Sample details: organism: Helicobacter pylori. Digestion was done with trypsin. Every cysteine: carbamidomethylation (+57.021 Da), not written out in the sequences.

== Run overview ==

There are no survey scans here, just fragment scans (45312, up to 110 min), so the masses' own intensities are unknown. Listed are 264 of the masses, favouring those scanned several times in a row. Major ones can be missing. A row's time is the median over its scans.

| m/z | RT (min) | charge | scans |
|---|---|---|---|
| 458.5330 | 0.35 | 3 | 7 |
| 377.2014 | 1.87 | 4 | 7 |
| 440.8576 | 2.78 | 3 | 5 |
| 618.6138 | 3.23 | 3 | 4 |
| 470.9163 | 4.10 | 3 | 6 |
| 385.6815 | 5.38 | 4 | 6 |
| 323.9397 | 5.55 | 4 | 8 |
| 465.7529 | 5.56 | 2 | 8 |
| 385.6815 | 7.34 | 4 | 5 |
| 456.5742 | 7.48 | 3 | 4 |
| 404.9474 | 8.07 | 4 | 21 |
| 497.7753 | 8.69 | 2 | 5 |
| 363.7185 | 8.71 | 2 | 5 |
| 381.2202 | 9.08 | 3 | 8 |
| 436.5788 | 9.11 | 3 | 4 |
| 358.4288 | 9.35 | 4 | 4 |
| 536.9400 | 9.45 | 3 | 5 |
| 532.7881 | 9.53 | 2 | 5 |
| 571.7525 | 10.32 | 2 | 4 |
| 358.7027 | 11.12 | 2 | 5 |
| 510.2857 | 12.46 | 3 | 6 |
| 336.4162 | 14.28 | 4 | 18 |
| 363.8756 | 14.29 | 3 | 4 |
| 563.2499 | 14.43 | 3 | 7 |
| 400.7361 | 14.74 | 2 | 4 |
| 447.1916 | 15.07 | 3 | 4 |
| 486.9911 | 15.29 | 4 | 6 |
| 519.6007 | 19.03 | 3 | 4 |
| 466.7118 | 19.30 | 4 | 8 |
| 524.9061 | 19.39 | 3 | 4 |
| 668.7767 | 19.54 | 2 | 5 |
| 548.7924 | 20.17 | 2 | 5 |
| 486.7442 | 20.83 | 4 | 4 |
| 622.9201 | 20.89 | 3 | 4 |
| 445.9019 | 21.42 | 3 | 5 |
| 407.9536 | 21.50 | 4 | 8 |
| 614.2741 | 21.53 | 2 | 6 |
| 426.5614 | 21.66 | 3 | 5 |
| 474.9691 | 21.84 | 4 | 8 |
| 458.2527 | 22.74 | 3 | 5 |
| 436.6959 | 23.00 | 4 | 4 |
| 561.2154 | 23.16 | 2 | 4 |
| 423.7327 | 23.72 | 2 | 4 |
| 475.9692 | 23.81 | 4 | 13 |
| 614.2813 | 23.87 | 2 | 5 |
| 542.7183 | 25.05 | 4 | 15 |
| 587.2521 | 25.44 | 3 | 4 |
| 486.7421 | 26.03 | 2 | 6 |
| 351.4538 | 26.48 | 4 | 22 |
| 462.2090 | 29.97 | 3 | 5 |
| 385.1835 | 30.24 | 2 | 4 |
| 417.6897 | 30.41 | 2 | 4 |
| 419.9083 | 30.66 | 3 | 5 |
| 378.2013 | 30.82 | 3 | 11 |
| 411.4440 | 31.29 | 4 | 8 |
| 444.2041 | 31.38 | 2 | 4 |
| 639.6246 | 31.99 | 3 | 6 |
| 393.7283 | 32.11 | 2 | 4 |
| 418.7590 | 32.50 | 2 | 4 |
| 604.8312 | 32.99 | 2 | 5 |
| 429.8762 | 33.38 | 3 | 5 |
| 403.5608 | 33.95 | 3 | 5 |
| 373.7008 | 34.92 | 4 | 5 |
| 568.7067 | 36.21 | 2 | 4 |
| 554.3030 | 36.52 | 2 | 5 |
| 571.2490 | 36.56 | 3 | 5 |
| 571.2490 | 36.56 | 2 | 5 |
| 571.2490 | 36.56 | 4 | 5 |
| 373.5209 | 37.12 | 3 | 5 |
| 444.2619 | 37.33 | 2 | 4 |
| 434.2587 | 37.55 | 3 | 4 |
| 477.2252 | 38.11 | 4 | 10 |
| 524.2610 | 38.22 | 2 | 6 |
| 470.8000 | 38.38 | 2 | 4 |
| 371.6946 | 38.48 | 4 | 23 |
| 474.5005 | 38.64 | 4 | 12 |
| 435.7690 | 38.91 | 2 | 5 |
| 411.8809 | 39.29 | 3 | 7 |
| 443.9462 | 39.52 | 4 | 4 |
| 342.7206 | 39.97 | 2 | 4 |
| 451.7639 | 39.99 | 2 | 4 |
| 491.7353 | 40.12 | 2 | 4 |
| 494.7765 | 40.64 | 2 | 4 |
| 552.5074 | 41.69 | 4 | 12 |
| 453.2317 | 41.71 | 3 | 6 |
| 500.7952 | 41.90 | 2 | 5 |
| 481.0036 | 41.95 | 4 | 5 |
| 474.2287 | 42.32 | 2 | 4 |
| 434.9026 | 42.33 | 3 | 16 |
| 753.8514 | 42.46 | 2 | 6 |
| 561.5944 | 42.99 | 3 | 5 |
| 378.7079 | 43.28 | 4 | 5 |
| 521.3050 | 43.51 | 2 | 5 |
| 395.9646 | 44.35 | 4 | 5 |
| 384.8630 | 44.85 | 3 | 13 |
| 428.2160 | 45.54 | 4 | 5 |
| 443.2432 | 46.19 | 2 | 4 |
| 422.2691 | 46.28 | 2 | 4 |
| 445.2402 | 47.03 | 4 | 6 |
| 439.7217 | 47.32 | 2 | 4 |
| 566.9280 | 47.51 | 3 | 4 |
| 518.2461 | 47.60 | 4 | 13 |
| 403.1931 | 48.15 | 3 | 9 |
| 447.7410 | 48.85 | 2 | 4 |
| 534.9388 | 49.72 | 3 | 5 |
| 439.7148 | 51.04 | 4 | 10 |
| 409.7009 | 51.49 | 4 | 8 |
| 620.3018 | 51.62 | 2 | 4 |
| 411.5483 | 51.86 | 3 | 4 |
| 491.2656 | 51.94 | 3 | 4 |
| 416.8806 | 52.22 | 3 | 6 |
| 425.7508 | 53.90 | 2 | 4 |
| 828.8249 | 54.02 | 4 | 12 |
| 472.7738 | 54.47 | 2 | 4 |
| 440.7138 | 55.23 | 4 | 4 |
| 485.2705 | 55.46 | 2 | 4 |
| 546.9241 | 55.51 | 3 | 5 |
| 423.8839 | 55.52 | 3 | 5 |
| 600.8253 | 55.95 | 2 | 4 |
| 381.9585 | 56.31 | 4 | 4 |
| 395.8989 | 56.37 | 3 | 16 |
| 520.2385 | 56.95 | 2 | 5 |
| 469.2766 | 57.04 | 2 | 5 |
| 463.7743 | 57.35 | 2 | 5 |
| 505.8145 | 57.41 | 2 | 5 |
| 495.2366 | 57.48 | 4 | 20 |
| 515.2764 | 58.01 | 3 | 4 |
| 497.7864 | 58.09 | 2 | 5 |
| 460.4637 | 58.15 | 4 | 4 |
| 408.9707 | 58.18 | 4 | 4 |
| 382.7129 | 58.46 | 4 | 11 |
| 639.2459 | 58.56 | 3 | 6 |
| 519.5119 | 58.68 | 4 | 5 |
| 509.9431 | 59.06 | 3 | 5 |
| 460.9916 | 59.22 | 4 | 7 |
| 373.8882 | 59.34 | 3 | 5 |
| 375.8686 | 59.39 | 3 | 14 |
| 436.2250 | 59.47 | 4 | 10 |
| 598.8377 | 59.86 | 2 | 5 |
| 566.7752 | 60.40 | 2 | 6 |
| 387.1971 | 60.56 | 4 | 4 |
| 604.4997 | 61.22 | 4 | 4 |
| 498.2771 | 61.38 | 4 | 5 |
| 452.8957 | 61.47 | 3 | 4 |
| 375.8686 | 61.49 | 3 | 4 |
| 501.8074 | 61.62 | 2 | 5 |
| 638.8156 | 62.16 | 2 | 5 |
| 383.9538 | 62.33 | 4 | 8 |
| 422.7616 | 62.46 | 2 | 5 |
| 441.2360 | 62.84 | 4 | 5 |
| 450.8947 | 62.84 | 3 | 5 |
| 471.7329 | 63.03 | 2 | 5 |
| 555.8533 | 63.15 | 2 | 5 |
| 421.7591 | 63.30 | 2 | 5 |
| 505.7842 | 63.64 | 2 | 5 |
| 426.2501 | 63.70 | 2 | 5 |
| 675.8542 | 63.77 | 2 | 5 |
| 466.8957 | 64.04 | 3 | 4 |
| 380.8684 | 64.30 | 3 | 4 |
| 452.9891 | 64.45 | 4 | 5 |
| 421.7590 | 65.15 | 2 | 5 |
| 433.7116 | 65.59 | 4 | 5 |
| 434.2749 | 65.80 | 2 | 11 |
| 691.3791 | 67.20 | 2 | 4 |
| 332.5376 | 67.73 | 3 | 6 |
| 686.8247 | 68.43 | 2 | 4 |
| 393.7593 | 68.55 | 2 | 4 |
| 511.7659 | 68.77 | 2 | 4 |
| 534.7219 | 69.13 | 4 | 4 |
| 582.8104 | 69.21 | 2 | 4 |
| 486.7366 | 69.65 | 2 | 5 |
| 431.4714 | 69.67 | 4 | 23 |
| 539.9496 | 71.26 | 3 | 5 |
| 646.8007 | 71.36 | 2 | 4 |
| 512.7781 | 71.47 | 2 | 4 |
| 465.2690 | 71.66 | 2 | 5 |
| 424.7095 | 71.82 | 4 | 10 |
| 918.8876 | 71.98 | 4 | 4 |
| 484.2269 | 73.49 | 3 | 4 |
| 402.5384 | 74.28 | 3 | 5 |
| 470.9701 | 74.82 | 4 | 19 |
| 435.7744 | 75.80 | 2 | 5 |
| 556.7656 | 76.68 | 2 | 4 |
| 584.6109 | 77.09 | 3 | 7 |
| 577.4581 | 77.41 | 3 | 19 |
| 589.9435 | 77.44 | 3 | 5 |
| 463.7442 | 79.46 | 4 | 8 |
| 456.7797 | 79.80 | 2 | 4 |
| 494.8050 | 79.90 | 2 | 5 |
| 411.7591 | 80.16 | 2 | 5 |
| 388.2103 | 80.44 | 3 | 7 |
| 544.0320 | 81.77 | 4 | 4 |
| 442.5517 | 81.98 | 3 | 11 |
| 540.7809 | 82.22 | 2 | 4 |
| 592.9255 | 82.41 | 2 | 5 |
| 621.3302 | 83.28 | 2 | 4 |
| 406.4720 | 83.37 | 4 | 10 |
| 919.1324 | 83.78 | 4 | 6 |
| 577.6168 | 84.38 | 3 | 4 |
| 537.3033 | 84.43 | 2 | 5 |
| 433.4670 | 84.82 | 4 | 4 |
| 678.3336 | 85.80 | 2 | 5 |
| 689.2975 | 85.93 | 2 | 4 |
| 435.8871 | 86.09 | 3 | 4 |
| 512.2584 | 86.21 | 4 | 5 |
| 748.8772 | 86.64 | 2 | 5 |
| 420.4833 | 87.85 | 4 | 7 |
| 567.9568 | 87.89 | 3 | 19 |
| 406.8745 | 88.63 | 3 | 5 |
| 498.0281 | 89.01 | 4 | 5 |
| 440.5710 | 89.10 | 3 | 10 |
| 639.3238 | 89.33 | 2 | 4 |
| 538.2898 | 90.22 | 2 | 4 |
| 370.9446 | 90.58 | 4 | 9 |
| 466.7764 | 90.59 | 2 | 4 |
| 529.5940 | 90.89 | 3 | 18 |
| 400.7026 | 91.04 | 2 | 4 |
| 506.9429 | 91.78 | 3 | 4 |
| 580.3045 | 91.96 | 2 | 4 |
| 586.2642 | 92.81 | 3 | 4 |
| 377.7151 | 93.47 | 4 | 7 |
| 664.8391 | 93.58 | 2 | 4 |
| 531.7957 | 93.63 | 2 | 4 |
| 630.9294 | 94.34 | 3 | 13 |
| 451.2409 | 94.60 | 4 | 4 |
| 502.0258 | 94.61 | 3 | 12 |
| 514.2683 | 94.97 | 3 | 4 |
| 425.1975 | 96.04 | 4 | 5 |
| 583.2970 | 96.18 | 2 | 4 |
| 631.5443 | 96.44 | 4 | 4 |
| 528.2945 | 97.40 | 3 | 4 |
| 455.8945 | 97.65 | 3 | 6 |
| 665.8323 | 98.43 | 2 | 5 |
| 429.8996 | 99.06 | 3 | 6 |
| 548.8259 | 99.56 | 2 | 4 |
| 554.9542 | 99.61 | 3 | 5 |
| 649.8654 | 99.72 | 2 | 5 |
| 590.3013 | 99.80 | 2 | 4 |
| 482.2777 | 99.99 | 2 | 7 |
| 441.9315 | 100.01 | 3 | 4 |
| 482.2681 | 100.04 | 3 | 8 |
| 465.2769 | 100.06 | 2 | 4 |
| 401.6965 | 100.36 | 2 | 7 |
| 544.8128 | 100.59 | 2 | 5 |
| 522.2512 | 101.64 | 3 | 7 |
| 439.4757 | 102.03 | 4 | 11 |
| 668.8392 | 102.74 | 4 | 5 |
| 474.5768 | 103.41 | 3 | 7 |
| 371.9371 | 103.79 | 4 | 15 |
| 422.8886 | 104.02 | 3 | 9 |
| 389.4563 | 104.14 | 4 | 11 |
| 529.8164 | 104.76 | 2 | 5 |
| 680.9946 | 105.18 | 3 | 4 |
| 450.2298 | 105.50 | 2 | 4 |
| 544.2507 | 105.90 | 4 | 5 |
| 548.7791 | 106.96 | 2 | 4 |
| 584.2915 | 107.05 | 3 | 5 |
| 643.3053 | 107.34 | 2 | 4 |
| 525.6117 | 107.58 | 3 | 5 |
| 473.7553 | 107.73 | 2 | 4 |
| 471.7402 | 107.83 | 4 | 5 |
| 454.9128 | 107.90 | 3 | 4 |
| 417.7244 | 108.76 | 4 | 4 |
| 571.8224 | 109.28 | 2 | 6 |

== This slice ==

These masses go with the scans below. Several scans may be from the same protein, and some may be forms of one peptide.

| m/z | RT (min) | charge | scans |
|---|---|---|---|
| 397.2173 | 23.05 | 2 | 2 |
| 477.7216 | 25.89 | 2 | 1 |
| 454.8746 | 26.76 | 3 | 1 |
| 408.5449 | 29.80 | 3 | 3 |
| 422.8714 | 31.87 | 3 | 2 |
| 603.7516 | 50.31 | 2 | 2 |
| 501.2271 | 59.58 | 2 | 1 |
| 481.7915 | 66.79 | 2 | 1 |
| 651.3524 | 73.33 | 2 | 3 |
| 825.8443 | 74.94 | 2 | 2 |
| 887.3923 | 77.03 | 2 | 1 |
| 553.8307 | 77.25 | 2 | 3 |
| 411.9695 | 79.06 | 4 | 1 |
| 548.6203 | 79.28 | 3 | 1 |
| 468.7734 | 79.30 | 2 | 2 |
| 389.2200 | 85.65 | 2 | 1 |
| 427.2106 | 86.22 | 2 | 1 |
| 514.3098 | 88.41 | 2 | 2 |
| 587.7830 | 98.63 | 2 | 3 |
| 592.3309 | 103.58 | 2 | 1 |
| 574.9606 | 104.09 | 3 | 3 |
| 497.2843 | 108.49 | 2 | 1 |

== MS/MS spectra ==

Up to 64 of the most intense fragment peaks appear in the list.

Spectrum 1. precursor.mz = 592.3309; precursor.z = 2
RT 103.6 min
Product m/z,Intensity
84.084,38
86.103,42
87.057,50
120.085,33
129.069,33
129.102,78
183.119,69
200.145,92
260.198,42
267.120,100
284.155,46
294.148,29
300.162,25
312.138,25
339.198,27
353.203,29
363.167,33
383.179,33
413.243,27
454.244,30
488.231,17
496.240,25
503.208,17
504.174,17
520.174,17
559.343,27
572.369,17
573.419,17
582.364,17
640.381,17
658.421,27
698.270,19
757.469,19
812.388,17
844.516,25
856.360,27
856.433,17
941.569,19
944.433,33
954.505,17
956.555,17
Possible identities:
  GANPSVVN[Deamidated]AILK | highly likely, 85%
Ions assigned: 260.198 y2 +LK, 559.343 y5 +N[Deamidated]AI, 658.421 y6 +V, 757.469 y7 +V, 844.516 y8 +S, 941.569 y9 +P, 129.102 y1-H2O, 87.057 N immonium

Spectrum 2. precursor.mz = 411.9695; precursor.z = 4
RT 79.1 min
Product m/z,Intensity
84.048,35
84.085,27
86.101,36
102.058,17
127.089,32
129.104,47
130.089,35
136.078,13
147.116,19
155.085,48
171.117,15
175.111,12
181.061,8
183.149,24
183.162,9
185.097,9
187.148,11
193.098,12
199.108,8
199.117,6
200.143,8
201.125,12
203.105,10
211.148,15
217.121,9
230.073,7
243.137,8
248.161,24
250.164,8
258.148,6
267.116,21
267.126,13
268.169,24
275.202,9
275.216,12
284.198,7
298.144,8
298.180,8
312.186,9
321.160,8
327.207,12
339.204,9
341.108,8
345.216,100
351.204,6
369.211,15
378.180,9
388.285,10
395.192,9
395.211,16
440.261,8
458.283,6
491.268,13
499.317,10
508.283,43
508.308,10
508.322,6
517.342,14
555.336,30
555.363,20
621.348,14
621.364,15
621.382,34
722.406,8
Possible identities:
  TPLGASEEDNIEIKK selected as M+1 | about even, 40%
Ions assigned: 275.202 y2 +KK, 388.285 y3 +I, 517.342 y4 +E, 199.108 b2 +TP, 312.186 b3 +L, 369.211 b4 +G, 499.317 y4-H2O, 250.164 y4-H2O^2+, 351.204 b4-H2O, 284.198 a3

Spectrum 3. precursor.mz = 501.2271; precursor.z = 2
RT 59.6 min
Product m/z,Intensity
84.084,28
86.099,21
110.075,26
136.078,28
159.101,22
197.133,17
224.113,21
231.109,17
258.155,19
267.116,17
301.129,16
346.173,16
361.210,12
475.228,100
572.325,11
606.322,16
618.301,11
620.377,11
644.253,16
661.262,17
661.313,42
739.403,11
Possible identities:
  [Gln->pyro-Glu]-QSAAWENGR | highly likely, 90%
Ions assigned: 475.228 y4, 661.313 y5 +W

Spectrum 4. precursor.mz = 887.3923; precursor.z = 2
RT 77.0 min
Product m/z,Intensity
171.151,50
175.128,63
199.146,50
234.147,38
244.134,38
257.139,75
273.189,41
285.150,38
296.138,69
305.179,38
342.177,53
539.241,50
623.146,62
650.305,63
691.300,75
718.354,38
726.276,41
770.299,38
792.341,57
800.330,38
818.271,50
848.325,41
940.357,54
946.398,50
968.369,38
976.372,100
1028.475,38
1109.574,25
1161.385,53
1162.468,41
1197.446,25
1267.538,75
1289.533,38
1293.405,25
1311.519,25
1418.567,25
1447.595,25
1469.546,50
Possible identities: unassigned

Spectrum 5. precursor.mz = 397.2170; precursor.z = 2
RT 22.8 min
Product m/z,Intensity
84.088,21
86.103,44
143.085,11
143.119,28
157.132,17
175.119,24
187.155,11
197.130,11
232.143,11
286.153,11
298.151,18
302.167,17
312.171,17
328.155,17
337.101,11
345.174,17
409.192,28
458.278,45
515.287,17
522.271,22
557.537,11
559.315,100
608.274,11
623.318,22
Possible identities:
  GITLSM[Oxidation]R | almost certain, 99%
Ions assigned: 175.119 y1 +R, 409.192 y3 +SM[Oxidation], 522.271 y4 +L, 623.318 y5 +T, 143.119 a2

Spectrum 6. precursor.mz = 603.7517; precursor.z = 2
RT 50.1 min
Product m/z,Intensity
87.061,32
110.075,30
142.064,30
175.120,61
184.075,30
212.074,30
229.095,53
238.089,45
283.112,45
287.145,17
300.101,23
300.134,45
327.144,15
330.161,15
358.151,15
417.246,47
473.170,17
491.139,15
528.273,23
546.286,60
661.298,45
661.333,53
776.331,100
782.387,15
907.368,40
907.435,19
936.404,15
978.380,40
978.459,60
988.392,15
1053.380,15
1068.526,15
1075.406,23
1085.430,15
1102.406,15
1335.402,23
Possible identities:
  NNAMDDELER | almost certain, 99%
Ions assigned: 175.120 y1 +R, 417.246 y3 +LE, 546.286 y4 +E, 776.331 y6 +DD, 907.368 y7 +M, 229.095 b2 +NN, 300.134 b3 +A, 528.273 y4-H2O

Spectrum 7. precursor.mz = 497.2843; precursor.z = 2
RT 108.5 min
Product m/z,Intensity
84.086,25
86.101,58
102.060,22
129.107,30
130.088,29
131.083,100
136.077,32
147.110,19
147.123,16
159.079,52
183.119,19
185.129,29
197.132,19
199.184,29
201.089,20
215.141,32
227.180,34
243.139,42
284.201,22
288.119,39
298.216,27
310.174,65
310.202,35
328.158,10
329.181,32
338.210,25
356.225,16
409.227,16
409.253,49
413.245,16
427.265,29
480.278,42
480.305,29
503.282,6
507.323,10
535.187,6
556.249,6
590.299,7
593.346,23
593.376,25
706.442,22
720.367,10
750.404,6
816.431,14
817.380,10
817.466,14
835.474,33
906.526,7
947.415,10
Possible identities:
  SAELIAVYK | almost certain, 99%
Ions assigned: 147.110 y1 +K, 310.174 y2 +Y, 480.278 y4 +AV, 593.376 y5 +I, 706.442 y6 +L, 835.474 y7 +E, 906.526 y8 +A, 159.079 b2 +SA, 288.119 b3 +E, 130.088 y1-NH3, 817.466 y7-H2O, 131.083 a2, 136.077 Y immonium

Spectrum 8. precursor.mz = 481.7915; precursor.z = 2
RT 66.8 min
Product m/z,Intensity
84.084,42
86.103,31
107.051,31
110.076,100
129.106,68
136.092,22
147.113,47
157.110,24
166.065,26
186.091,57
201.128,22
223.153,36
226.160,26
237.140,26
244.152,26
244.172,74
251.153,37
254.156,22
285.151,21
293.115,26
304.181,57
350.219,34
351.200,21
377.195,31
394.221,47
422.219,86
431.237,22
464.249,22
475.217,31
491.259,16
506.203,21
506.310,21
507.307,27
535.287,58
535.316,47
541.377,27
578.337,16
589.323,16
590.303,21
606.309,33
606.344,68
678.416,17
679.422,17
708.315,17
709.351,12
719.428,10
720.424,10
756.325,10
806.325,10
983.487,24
Possible identities:
  ANVHIAIPK | almost certain, 99%
Ions assigned: 147.113 y1 +K, 244.172 y2 +P, 541.377 y5 +IAI, 678.416 y6 +H, 186.091 b2 +AN, 285.151 b3 +V, 422.219 b4 +H, 606.344 b6 +IA, 719.428 b7 +I, 226.160 y2-H2O, 589.323 b6-NH3, 394.221 a4, 350.219 internal VHI

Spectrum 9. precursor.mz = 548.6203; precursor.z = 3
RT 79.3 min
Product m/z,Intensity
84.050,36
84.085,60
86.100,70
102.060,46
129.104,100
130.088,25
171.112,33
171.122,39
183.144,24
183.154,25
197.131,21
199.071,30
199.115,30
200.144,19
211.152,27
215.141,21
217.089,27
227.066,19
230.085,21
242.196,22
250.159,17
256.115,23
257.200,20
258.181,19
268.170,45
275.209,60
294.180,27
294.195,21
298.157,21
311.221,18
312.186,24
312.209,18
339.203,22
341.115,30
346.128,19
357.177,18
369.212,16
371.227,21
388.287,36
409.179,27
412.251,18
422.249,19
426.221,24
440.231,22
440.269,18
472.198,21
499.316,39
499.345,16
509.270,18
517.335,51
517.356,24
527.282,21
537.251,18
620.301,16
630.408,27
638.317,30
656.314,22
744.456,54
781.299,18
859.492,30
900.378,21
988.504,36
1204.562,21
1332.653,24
Possible identities:
  TPLGASEEDNIEIKK | almost certain, 98%
Ions assigned: 275.209 y2 +KK, 388.287 y3 +I, 517.335 y4 +E, 630.408 y5 +I, 744.456 y6 +N, 859.492 y7 +D, 988.504 y8 +E, 638.317 y11^2+ +ASE, 1332.653 y12 +G, 312.186 b3 +TPL, 369.212 b4 +G, 527.282 b6 +AS, 656.314 b7 +E, 900.378 b9 +ED, 130.088 y1-NH3, 258.181 y2-NH3, 499.316 y4-H2O, 250.159 y4-H2O^2+, 294.180 b3-H2O, 509.270 b6-H2O, 171.112 a2, 339.203 internal PLGA, 371.227 internal EIK, 472.198 internal EDNI

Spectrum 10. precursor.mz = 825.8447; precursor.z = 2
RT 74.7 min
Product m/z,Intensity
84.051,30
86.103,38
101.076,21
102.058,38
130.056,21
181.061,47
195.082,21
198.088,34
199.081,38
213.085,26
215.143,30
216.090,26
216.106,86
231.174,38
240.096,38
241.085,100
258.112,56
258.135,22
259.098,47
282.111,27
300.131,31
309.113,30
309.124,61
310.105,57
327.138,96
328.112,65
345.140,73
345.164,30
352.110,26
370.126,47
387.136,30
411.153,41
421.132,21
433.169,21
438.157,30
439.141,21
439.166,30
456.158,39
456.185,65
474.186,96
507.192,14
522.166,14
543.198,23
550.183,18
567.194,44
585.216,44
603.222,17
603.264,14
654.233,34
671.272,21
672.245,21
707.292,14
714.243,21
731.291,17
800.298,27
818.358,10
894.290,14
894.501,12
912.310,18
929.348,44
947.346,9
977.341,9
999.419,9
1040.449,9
Possible identities:
  ESQEESQEESQELV | highly likely, 90%
Ions assigned: 231.174 y2 +LV, 345.140 b3 +ESQ, 474.186 b4 +E, 603.222 b5 +E, 947.346 b8 +SQE, 328.112 b3-NH3, 585.216 b5-H2O, 672.245 b6-H2O, 800.298 b7-H2O, 929.348 b8-H2O

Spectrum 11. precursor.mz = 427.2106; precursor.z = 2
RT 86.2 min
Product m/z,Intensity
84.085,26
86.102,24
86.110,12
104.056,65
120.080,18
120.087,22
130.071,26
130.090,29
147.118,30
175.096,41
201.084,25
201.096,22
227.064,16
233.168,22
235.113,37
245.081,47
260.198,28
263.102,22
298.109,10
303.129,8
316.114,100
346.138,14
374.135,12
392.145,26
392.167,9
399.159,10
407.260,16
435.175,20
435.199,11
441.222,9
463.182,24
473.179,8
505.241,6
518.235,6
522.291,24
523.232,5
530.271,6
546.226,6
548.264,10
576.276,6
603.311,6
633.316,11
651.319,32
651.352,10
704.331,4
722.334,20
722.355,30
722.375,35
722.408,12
Possible identities:
  MAEDFIK | highly likely, 90%
Ions assigned: 260.198 y2 +IK, 407.260 y3 +F, 522.291 y4 +D, 722.375 y6 +AE, 633.316 y5-H2O, 120.080 F immonium

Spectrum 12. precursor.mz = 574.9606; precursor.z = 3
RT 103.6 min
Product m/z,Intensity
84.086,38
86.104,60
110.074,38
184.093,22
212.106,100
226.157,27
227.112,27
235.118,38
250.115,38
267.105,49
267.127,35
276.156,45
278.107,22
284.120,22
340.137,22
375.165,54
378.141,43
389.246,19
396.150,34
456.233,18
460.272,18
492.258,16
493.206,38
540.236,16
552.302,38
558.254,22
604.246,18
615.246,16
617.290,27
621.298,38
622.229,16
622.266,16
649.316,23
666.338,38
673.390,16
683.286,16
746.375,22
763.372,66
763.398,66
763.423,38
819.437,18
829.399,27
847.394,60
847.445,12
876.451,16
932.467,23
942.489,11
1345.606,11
Possible identities:
  KPHEEPEIPNYLEK | almost certain, 99%
Ions assigned: 276.156 y2 +EK, 389.246 y3 +L, 552.302 y4 +Y, 666.338 y5 +N, 763.398 y6 +P, 226.157 b2 +KP, 492.258 b4 +HE, 621.298 b5 +E, 847.394 b7 +PE, 649.316 y5-NH3, 746.375 y6-NH3, 375.165 internal PNY, 378.141 internal HEE-H2O, 396.150 internal HEE, 493.206 internal PHEE, 617.290 internal PNYLE, 110.074 H immonium

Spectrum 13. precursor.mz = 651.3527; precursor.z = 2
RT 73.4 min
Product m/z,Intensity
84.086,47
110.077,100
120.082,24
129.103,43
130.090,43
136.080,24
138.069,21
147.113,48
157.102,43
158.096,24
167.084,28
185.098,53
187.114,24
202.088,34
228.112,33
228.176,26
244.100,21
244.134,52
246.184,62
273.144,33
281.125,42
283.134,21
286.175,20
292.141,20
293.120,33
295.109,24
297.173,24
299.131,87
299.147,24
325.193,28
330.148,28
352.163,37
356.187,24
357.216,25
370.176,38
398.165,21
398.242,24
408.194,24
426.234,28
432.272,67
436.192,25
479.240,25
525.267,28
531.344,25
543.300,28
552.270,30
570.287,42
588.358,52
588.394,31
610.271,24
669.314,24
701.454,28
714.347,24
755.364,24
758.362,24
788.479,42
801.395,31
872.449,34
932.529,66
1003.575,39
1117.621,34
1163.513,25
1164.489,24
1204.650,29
Possible identities:
  PSNAGSSLGVSVVK | highly likely, 95%
  PNSAGSSLGVSVVK | less likely, 5%
The evidence is split between these peptides.
Ions assigned for the leading candidate: 147.113 y1 +K, 246.184 y2 +V, 531.344 y5 +VSV, 701.454 y7 +LG, 788.479 y8 +S, 932.529 y10 +GS, 1003.575 y11 +A, 1117.621 y12 +N, 1204.650 y13 +S, 299.131 b3 +PSN, 370.176 b4 +A, 714.347 b8, 129.103 y1-H2O, 167.084 b2-H2O, 281.125 b3-H2O, 352.163 b4-H2O, 286.175 internal VSV

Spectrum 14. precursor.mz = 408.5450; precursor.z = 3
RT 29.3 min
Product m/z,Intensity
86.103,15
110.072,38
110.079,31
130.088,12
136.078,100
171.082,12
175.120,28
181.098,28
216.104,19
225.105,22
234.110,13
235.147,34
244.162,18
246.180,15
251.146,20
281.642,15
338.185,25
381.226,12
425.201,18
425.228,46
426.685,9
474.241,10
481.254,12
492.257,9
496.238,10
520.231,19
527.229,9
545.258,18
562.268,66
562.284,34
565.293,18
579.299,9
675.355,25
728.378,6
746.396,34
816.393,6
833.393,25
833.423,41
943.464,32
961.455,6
Possible identities:
  VYQSALHSYR | almost certain, 99%
Ions assigned: 175.120 y1 +R, 338.185 y2 +Y, 562.268 y4 +HS, 281.642 y4^2+, 675.355 y5 +L, 746.396 y6 +A, 833.423 y7 +S, 481.254 y8^2+ +Q, 545.258 y4-NH3, 728.378 y6-H2O, 816.393 y7-NH3, 943.464 y8-H2O, 235.147 a2, 110.072 H immonium, 136.078 Y immonium

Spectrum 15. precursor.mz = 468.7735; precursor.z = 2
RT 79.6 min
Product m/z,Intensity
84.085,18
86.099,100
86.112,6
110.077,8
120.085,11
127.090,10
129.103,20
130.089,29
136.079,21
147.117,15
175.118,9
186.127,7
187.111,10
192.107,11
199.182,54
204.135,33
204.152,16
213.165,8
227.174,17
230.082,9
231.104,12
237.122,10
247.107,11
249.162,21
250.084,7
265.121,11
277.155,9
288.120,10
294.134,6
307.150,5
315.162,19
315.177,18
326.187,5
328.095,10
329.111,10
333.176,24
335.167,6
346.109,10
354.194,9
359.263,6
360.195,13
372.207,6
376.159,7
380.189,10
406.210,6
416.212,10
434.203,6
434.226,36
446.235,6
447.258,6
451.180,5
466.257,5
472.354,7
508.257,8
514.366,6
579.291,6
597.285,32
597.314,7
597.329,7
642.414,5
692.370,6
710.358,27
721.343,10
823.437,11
Possible identities:
  ILIYTEGK | almost certain, 99%
Ions assigned: 204.135 y2 +GK, 333.176 y3 +E, 434.226 y4 +T, 597.285 y5 +Y, 710.358 y6 +I, 227.174 b2 +IL, 129.103 y1-H2O, 187.111 y2-NH3, 315.162 y3-H2O, 416.212 y4-H2O, 692.370 y6-H2O, 199.182 a2, 277.155 internal IY, 288.120 internal TEG, 451.180 internal YTEG, 86.099 L/I immonium

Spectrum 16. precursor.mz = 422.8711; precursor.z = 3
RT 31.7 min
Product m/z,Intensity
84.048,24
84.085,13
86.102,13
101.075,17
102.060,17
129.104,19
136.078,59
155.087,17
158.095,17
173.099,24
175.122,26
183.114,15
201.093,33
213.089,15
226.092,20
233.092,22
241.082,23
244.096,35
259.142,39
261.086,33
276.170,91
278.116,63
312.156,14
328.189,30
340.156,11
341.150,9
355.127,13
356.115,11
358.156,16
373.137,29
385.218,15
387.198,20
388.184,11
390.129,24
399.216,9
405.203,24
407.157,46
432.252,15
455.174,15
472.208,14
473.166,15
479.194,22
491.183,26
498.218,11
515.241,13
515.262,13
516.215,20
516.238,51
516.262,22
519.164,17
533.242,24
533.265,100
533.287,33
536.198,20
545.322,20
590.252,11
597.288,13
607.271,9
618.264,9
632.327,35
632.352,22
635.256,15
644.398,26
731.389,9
Possible identities:
  YNEEVVQETR | almost certain, 99%
Ions assigned: 175.122 y1 +R, 276.170 y2 +T, 405.203 y3 +E, 533.265 y4 +Q, 632.327 y5 +V, 278.116 b2 +YN, 407.157 b3 +E, 536.198 b4 +E, 635.256 b5 +V, 158.095 y1-NH3, 259.142 y2-NH3, 387.198 y3-H2O, 388.184 y3-NH3, 515.262 y4-H2O, 516.238 y4-NH3, 261.086 b2-NH3, 390.129 b3-NH3, 519.164 b4-NH3, 607.271 a5, 328.189 internal EVV, 355.127 internal NEE-H2O, 373.137 internal NEE, 136.078 Y immonium

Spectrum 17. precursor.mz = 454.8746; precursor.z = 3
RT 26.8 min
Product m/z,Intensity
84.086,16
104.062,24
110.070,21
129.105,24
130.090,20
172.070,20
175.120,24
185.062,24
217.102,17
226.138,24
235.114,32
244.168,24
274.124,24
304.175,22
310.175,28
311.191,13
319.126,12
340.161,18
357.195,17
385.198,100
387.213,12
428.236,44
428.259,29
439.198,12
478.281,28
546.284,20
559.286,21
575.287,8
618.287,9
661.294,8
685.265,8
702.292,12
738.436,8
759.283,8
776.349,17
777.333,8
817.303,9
Compared with scan 6, the neutral mass is about 156.11 Da heavier. The peaks in common include that scan's y1, y4 and y6. Shifted by that mass: that scan's b2 to 385.198 (b3 here).
Possible identities:
  RNNAMDDELER | more likely than not, 70%
Ions assigned: 175.120 y1 +R, 546.284 y4 +ELE, 776.349 y6 +DD, 385.198 b3 +RNN, 702.292 b6 +AMD, 439.198 b4-NH3, 685.265 b6-NH3, 357.195 a3

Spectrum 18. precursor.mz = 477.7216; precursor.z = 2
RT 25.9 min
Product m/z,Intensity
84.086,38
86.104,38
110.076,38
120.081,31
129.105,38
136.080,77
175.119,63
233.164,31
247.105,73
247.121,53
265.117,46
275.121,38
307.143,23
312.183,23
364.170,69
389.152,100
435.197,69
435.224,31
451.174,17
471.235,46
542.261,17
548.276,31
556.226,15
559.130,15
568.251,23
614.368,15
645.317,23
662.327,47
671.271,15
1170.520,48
Possible identities:
  EYNLAGCK | almost certain, 99%
Ions assigned: 307.143 y2 +CK, 364.170 y3 +G, 435.197 y4 +A, 548.276 y5 +L, 662.327 y6 +N, 389.152 b3-H2O, 265.117 a2

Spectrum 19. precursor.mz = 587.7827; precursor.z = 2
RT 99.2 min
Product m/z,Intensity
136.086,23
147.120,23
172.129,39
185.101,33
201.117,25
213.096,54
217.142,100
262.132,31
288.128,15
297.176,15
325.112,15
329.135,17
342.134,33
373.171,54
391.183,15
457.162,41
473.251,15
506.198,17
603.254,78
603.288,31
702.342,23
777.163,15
Possible identities:
  MLEVVPDEDK | highly likely, 90%
Ions assigned: 391.183 y3 +EDK, 603.254 y5 +PD, 702.342 y6 +V, 473.251 b4, 373.171 y3-H2O

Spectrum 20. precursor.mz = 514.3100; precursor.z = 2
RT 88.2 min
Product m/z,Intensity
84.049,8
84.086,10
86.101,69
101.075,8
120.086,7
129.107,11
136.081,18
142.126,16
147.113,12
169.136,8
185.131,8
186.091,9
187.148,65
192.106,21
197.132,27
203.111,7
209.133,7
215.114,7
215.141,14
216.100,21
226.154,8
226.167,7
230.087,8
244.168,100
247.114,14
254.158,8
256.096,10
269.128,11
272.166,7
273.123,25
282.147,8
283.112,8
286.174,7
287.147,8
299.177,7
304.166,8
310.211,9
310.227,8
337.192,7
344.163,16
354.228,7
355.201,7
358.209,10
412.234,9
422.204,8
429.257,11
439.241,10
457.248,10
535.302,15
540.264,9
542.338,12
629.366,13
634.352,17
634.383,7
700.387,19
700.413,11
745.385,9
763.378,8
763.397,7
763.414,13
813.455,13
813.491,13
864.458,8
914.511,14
Possible identities:
  ITLASQGIPK | almost certain, 99%
Ions assigned: 147.113 y1 +K, 244.168 y2 +P, 542.338 y5 +QGI, 629.366 y6 +S, 700.413 y7 +A, 813.491 y8 +L, 215.141 b2 +IT, 197.132 b2-H2O, 310.211 b3-H2O, 187.148 a2, 272.166 internal LAS, 273.123 internal SQG, 299.177 internal QGI, 344.163 internal ASQG

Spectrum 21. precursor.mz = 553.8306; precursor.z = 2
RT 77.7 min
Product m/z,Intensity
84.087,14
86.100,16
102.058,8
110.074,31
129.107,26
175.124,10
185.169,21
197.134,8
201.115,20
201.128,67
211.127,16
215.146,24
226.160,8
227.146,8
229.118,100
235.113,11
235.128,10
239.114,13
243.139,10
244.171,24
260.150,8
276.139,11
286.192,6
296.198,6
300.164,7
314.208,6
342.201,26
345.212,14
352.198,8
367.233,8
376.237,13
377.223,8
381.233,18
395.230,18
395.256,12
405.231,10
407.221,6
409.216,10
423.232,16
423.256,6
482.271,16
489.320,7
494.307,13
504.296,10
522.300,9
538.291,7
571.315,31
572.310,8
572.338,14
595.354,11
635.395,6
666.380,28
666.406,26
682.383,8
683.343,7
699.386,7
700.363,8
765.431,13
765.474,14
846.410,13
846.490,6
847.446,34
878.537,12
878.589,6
Possible identities:
  VELVAITHPK | almost certain, 99%
Ions assigned: 482.271 y4, 595.354 y5 +I, 878.537 y8 +LVA, 504.296 y9^2+ +E, 229.118 b2 +VE, 342.201 b3 +L, 423.256 b4-H2O, 314.208 a3, 352.198 internal ITH, 423.232 internal AITH

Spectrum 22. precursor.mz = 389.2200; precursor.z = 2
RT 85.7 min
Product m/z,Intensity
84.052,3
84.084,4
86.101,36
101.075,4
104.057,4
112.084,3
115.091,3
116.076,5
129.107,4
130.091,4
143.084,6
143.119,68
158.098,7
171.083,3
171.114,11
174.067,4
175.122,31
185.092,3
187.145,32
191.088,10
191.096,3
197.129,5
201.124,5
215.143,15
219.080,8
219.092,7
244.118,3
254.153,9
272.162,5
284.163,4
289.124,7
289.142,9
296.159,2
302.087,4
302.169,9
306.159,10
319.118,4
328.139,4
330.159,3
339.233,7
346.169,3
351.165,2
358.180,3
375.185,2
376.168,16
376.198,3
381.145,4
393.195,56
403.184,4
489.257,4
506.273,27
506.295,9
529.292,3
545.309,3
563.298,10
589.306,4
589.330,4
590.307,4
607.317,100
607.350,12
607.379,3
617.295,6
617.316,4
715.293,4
Against scan 5, the neutral mass is about 15.99 Da lighter. Shifted by that mass: scan 5's y3 to 393.195, y4 to 506.273, y5 to 607.317.
Possible identities:
  GITLSMR | highly likely, 95%
Ions assigned: 306.159 y2 +MR, 393.195 y3 +S, 506.273 y4 +L, 607.317 y5 +T, 171.114 b2 +GI, 272.162 b3 +T, 375.185 y3-H2O, 376.168 y3-NH3, 489.257 y4-NH3, 589.306 y5-H2O, 590.307 y5-NH3, 254.153 b3-H2O, 143.119 a2, 201.124 internal LS, 219.080 internal SM

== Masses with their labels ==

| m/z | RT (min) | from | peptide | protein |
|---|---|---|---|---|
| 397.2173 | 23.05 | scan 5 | GITLSM[Oxidation]R | gatB |
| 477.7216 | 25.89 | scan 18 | EYNLAGCK | ddl |
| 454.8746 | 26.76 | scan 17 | RNNAMDDELER (uncertain) | serS, if the peptide is right |
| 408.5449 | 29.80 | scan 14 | VYQSALHSYR | thrS |
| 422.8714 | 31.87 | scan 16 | YNEEVVQETR | gatB |
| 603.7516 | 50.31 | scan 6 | NNAMDDELER | serS |
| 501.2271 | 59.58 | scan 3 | [Gln->pyro-Glu]-QSAAWENGR | gatB |
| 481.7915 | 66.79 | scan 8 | ANVHIAIPK | fliF |
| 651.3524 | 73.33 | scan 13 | PSNAGSSLGVSVVK | ddl |
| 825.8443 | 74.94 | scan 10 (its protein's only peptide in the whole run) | ESQEESQEESQELV | C4-type zinc ribbon domain-containing protein (A0ABD7CCL2) (rests on one peptide) |
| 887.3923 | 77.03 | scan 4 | unknown | - |
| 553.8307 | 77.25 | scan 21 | VELVAITHPK | serS |
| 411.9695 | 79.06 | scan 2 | TPLGASEEDNIEIKK selected as M+1 (only a guess) | serS, if the peptide is right |
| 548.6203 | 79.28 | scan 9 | TPLGASEEDNIEIKK | serS |
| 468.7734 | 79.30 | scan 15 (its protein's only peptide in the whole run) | ILIYTEGK | DUF4435 domain-containing protein (A0A3N5DJP0) (rests on one peptide) |
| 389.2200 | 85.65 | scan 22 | GITLSMR | gatB |
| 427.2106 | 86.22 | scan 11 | MAEDFIK | map |
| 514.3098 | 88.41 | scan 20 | ITLASQGIPK | fliF |
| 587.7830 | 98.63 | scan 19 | MLEVVPDEDK | fliF |
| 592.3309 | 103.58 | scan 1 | GANPSVVN[Deamidated]AILK | gatB |
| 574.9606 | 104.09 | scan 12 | KPHEEPEIPNYLEK | map |
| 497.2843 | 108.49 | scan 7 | SAELIAVYK | thrS |

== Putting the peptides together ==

- Scans 1, 3, 5, 16 and 22: 4 peptides of Aspartyl/glutamyl-tRNA(Asn/Gln) amidotransferase subunit B (gatB, O25372). These scans cover residues 231-249, 256-262 and 459-470 of its 474 residues.
- Scans 6, 9 and 21: 3 peptides of Serine--tRNA ligase (serS, A0ABD7CET9). These scans cover residues 22-31, 113-127 and 284-293 of its 415 residues. Scans 2 and 17 may belong here too.
- Scans 7 and 14: 2 peptides of Threonine--tRNA ligase (thrS, P56071). These scans cover residues 2-10 and 316-325 of its 612 residues.
- Scans 8, 19 and 20: 3 peptides of Flagellar M-ring protein (fliF, A0A7K1NYT6). These scans cover residues 100-109, 155-163 and 478-487 of its 567 residues.
- Scans 11 and 12: 2 peptides of Methionine aminopeptidase (map, P56102). These scans cover residues 44-50 and 174-187 of its 253 residues.
- Scans 13 and 18: 2 peptides of D-alanine--D-alanine ligase (ddl, A0AAX0RHK1). These scans cover residues 172-185 and 215-222 of its 347 residues.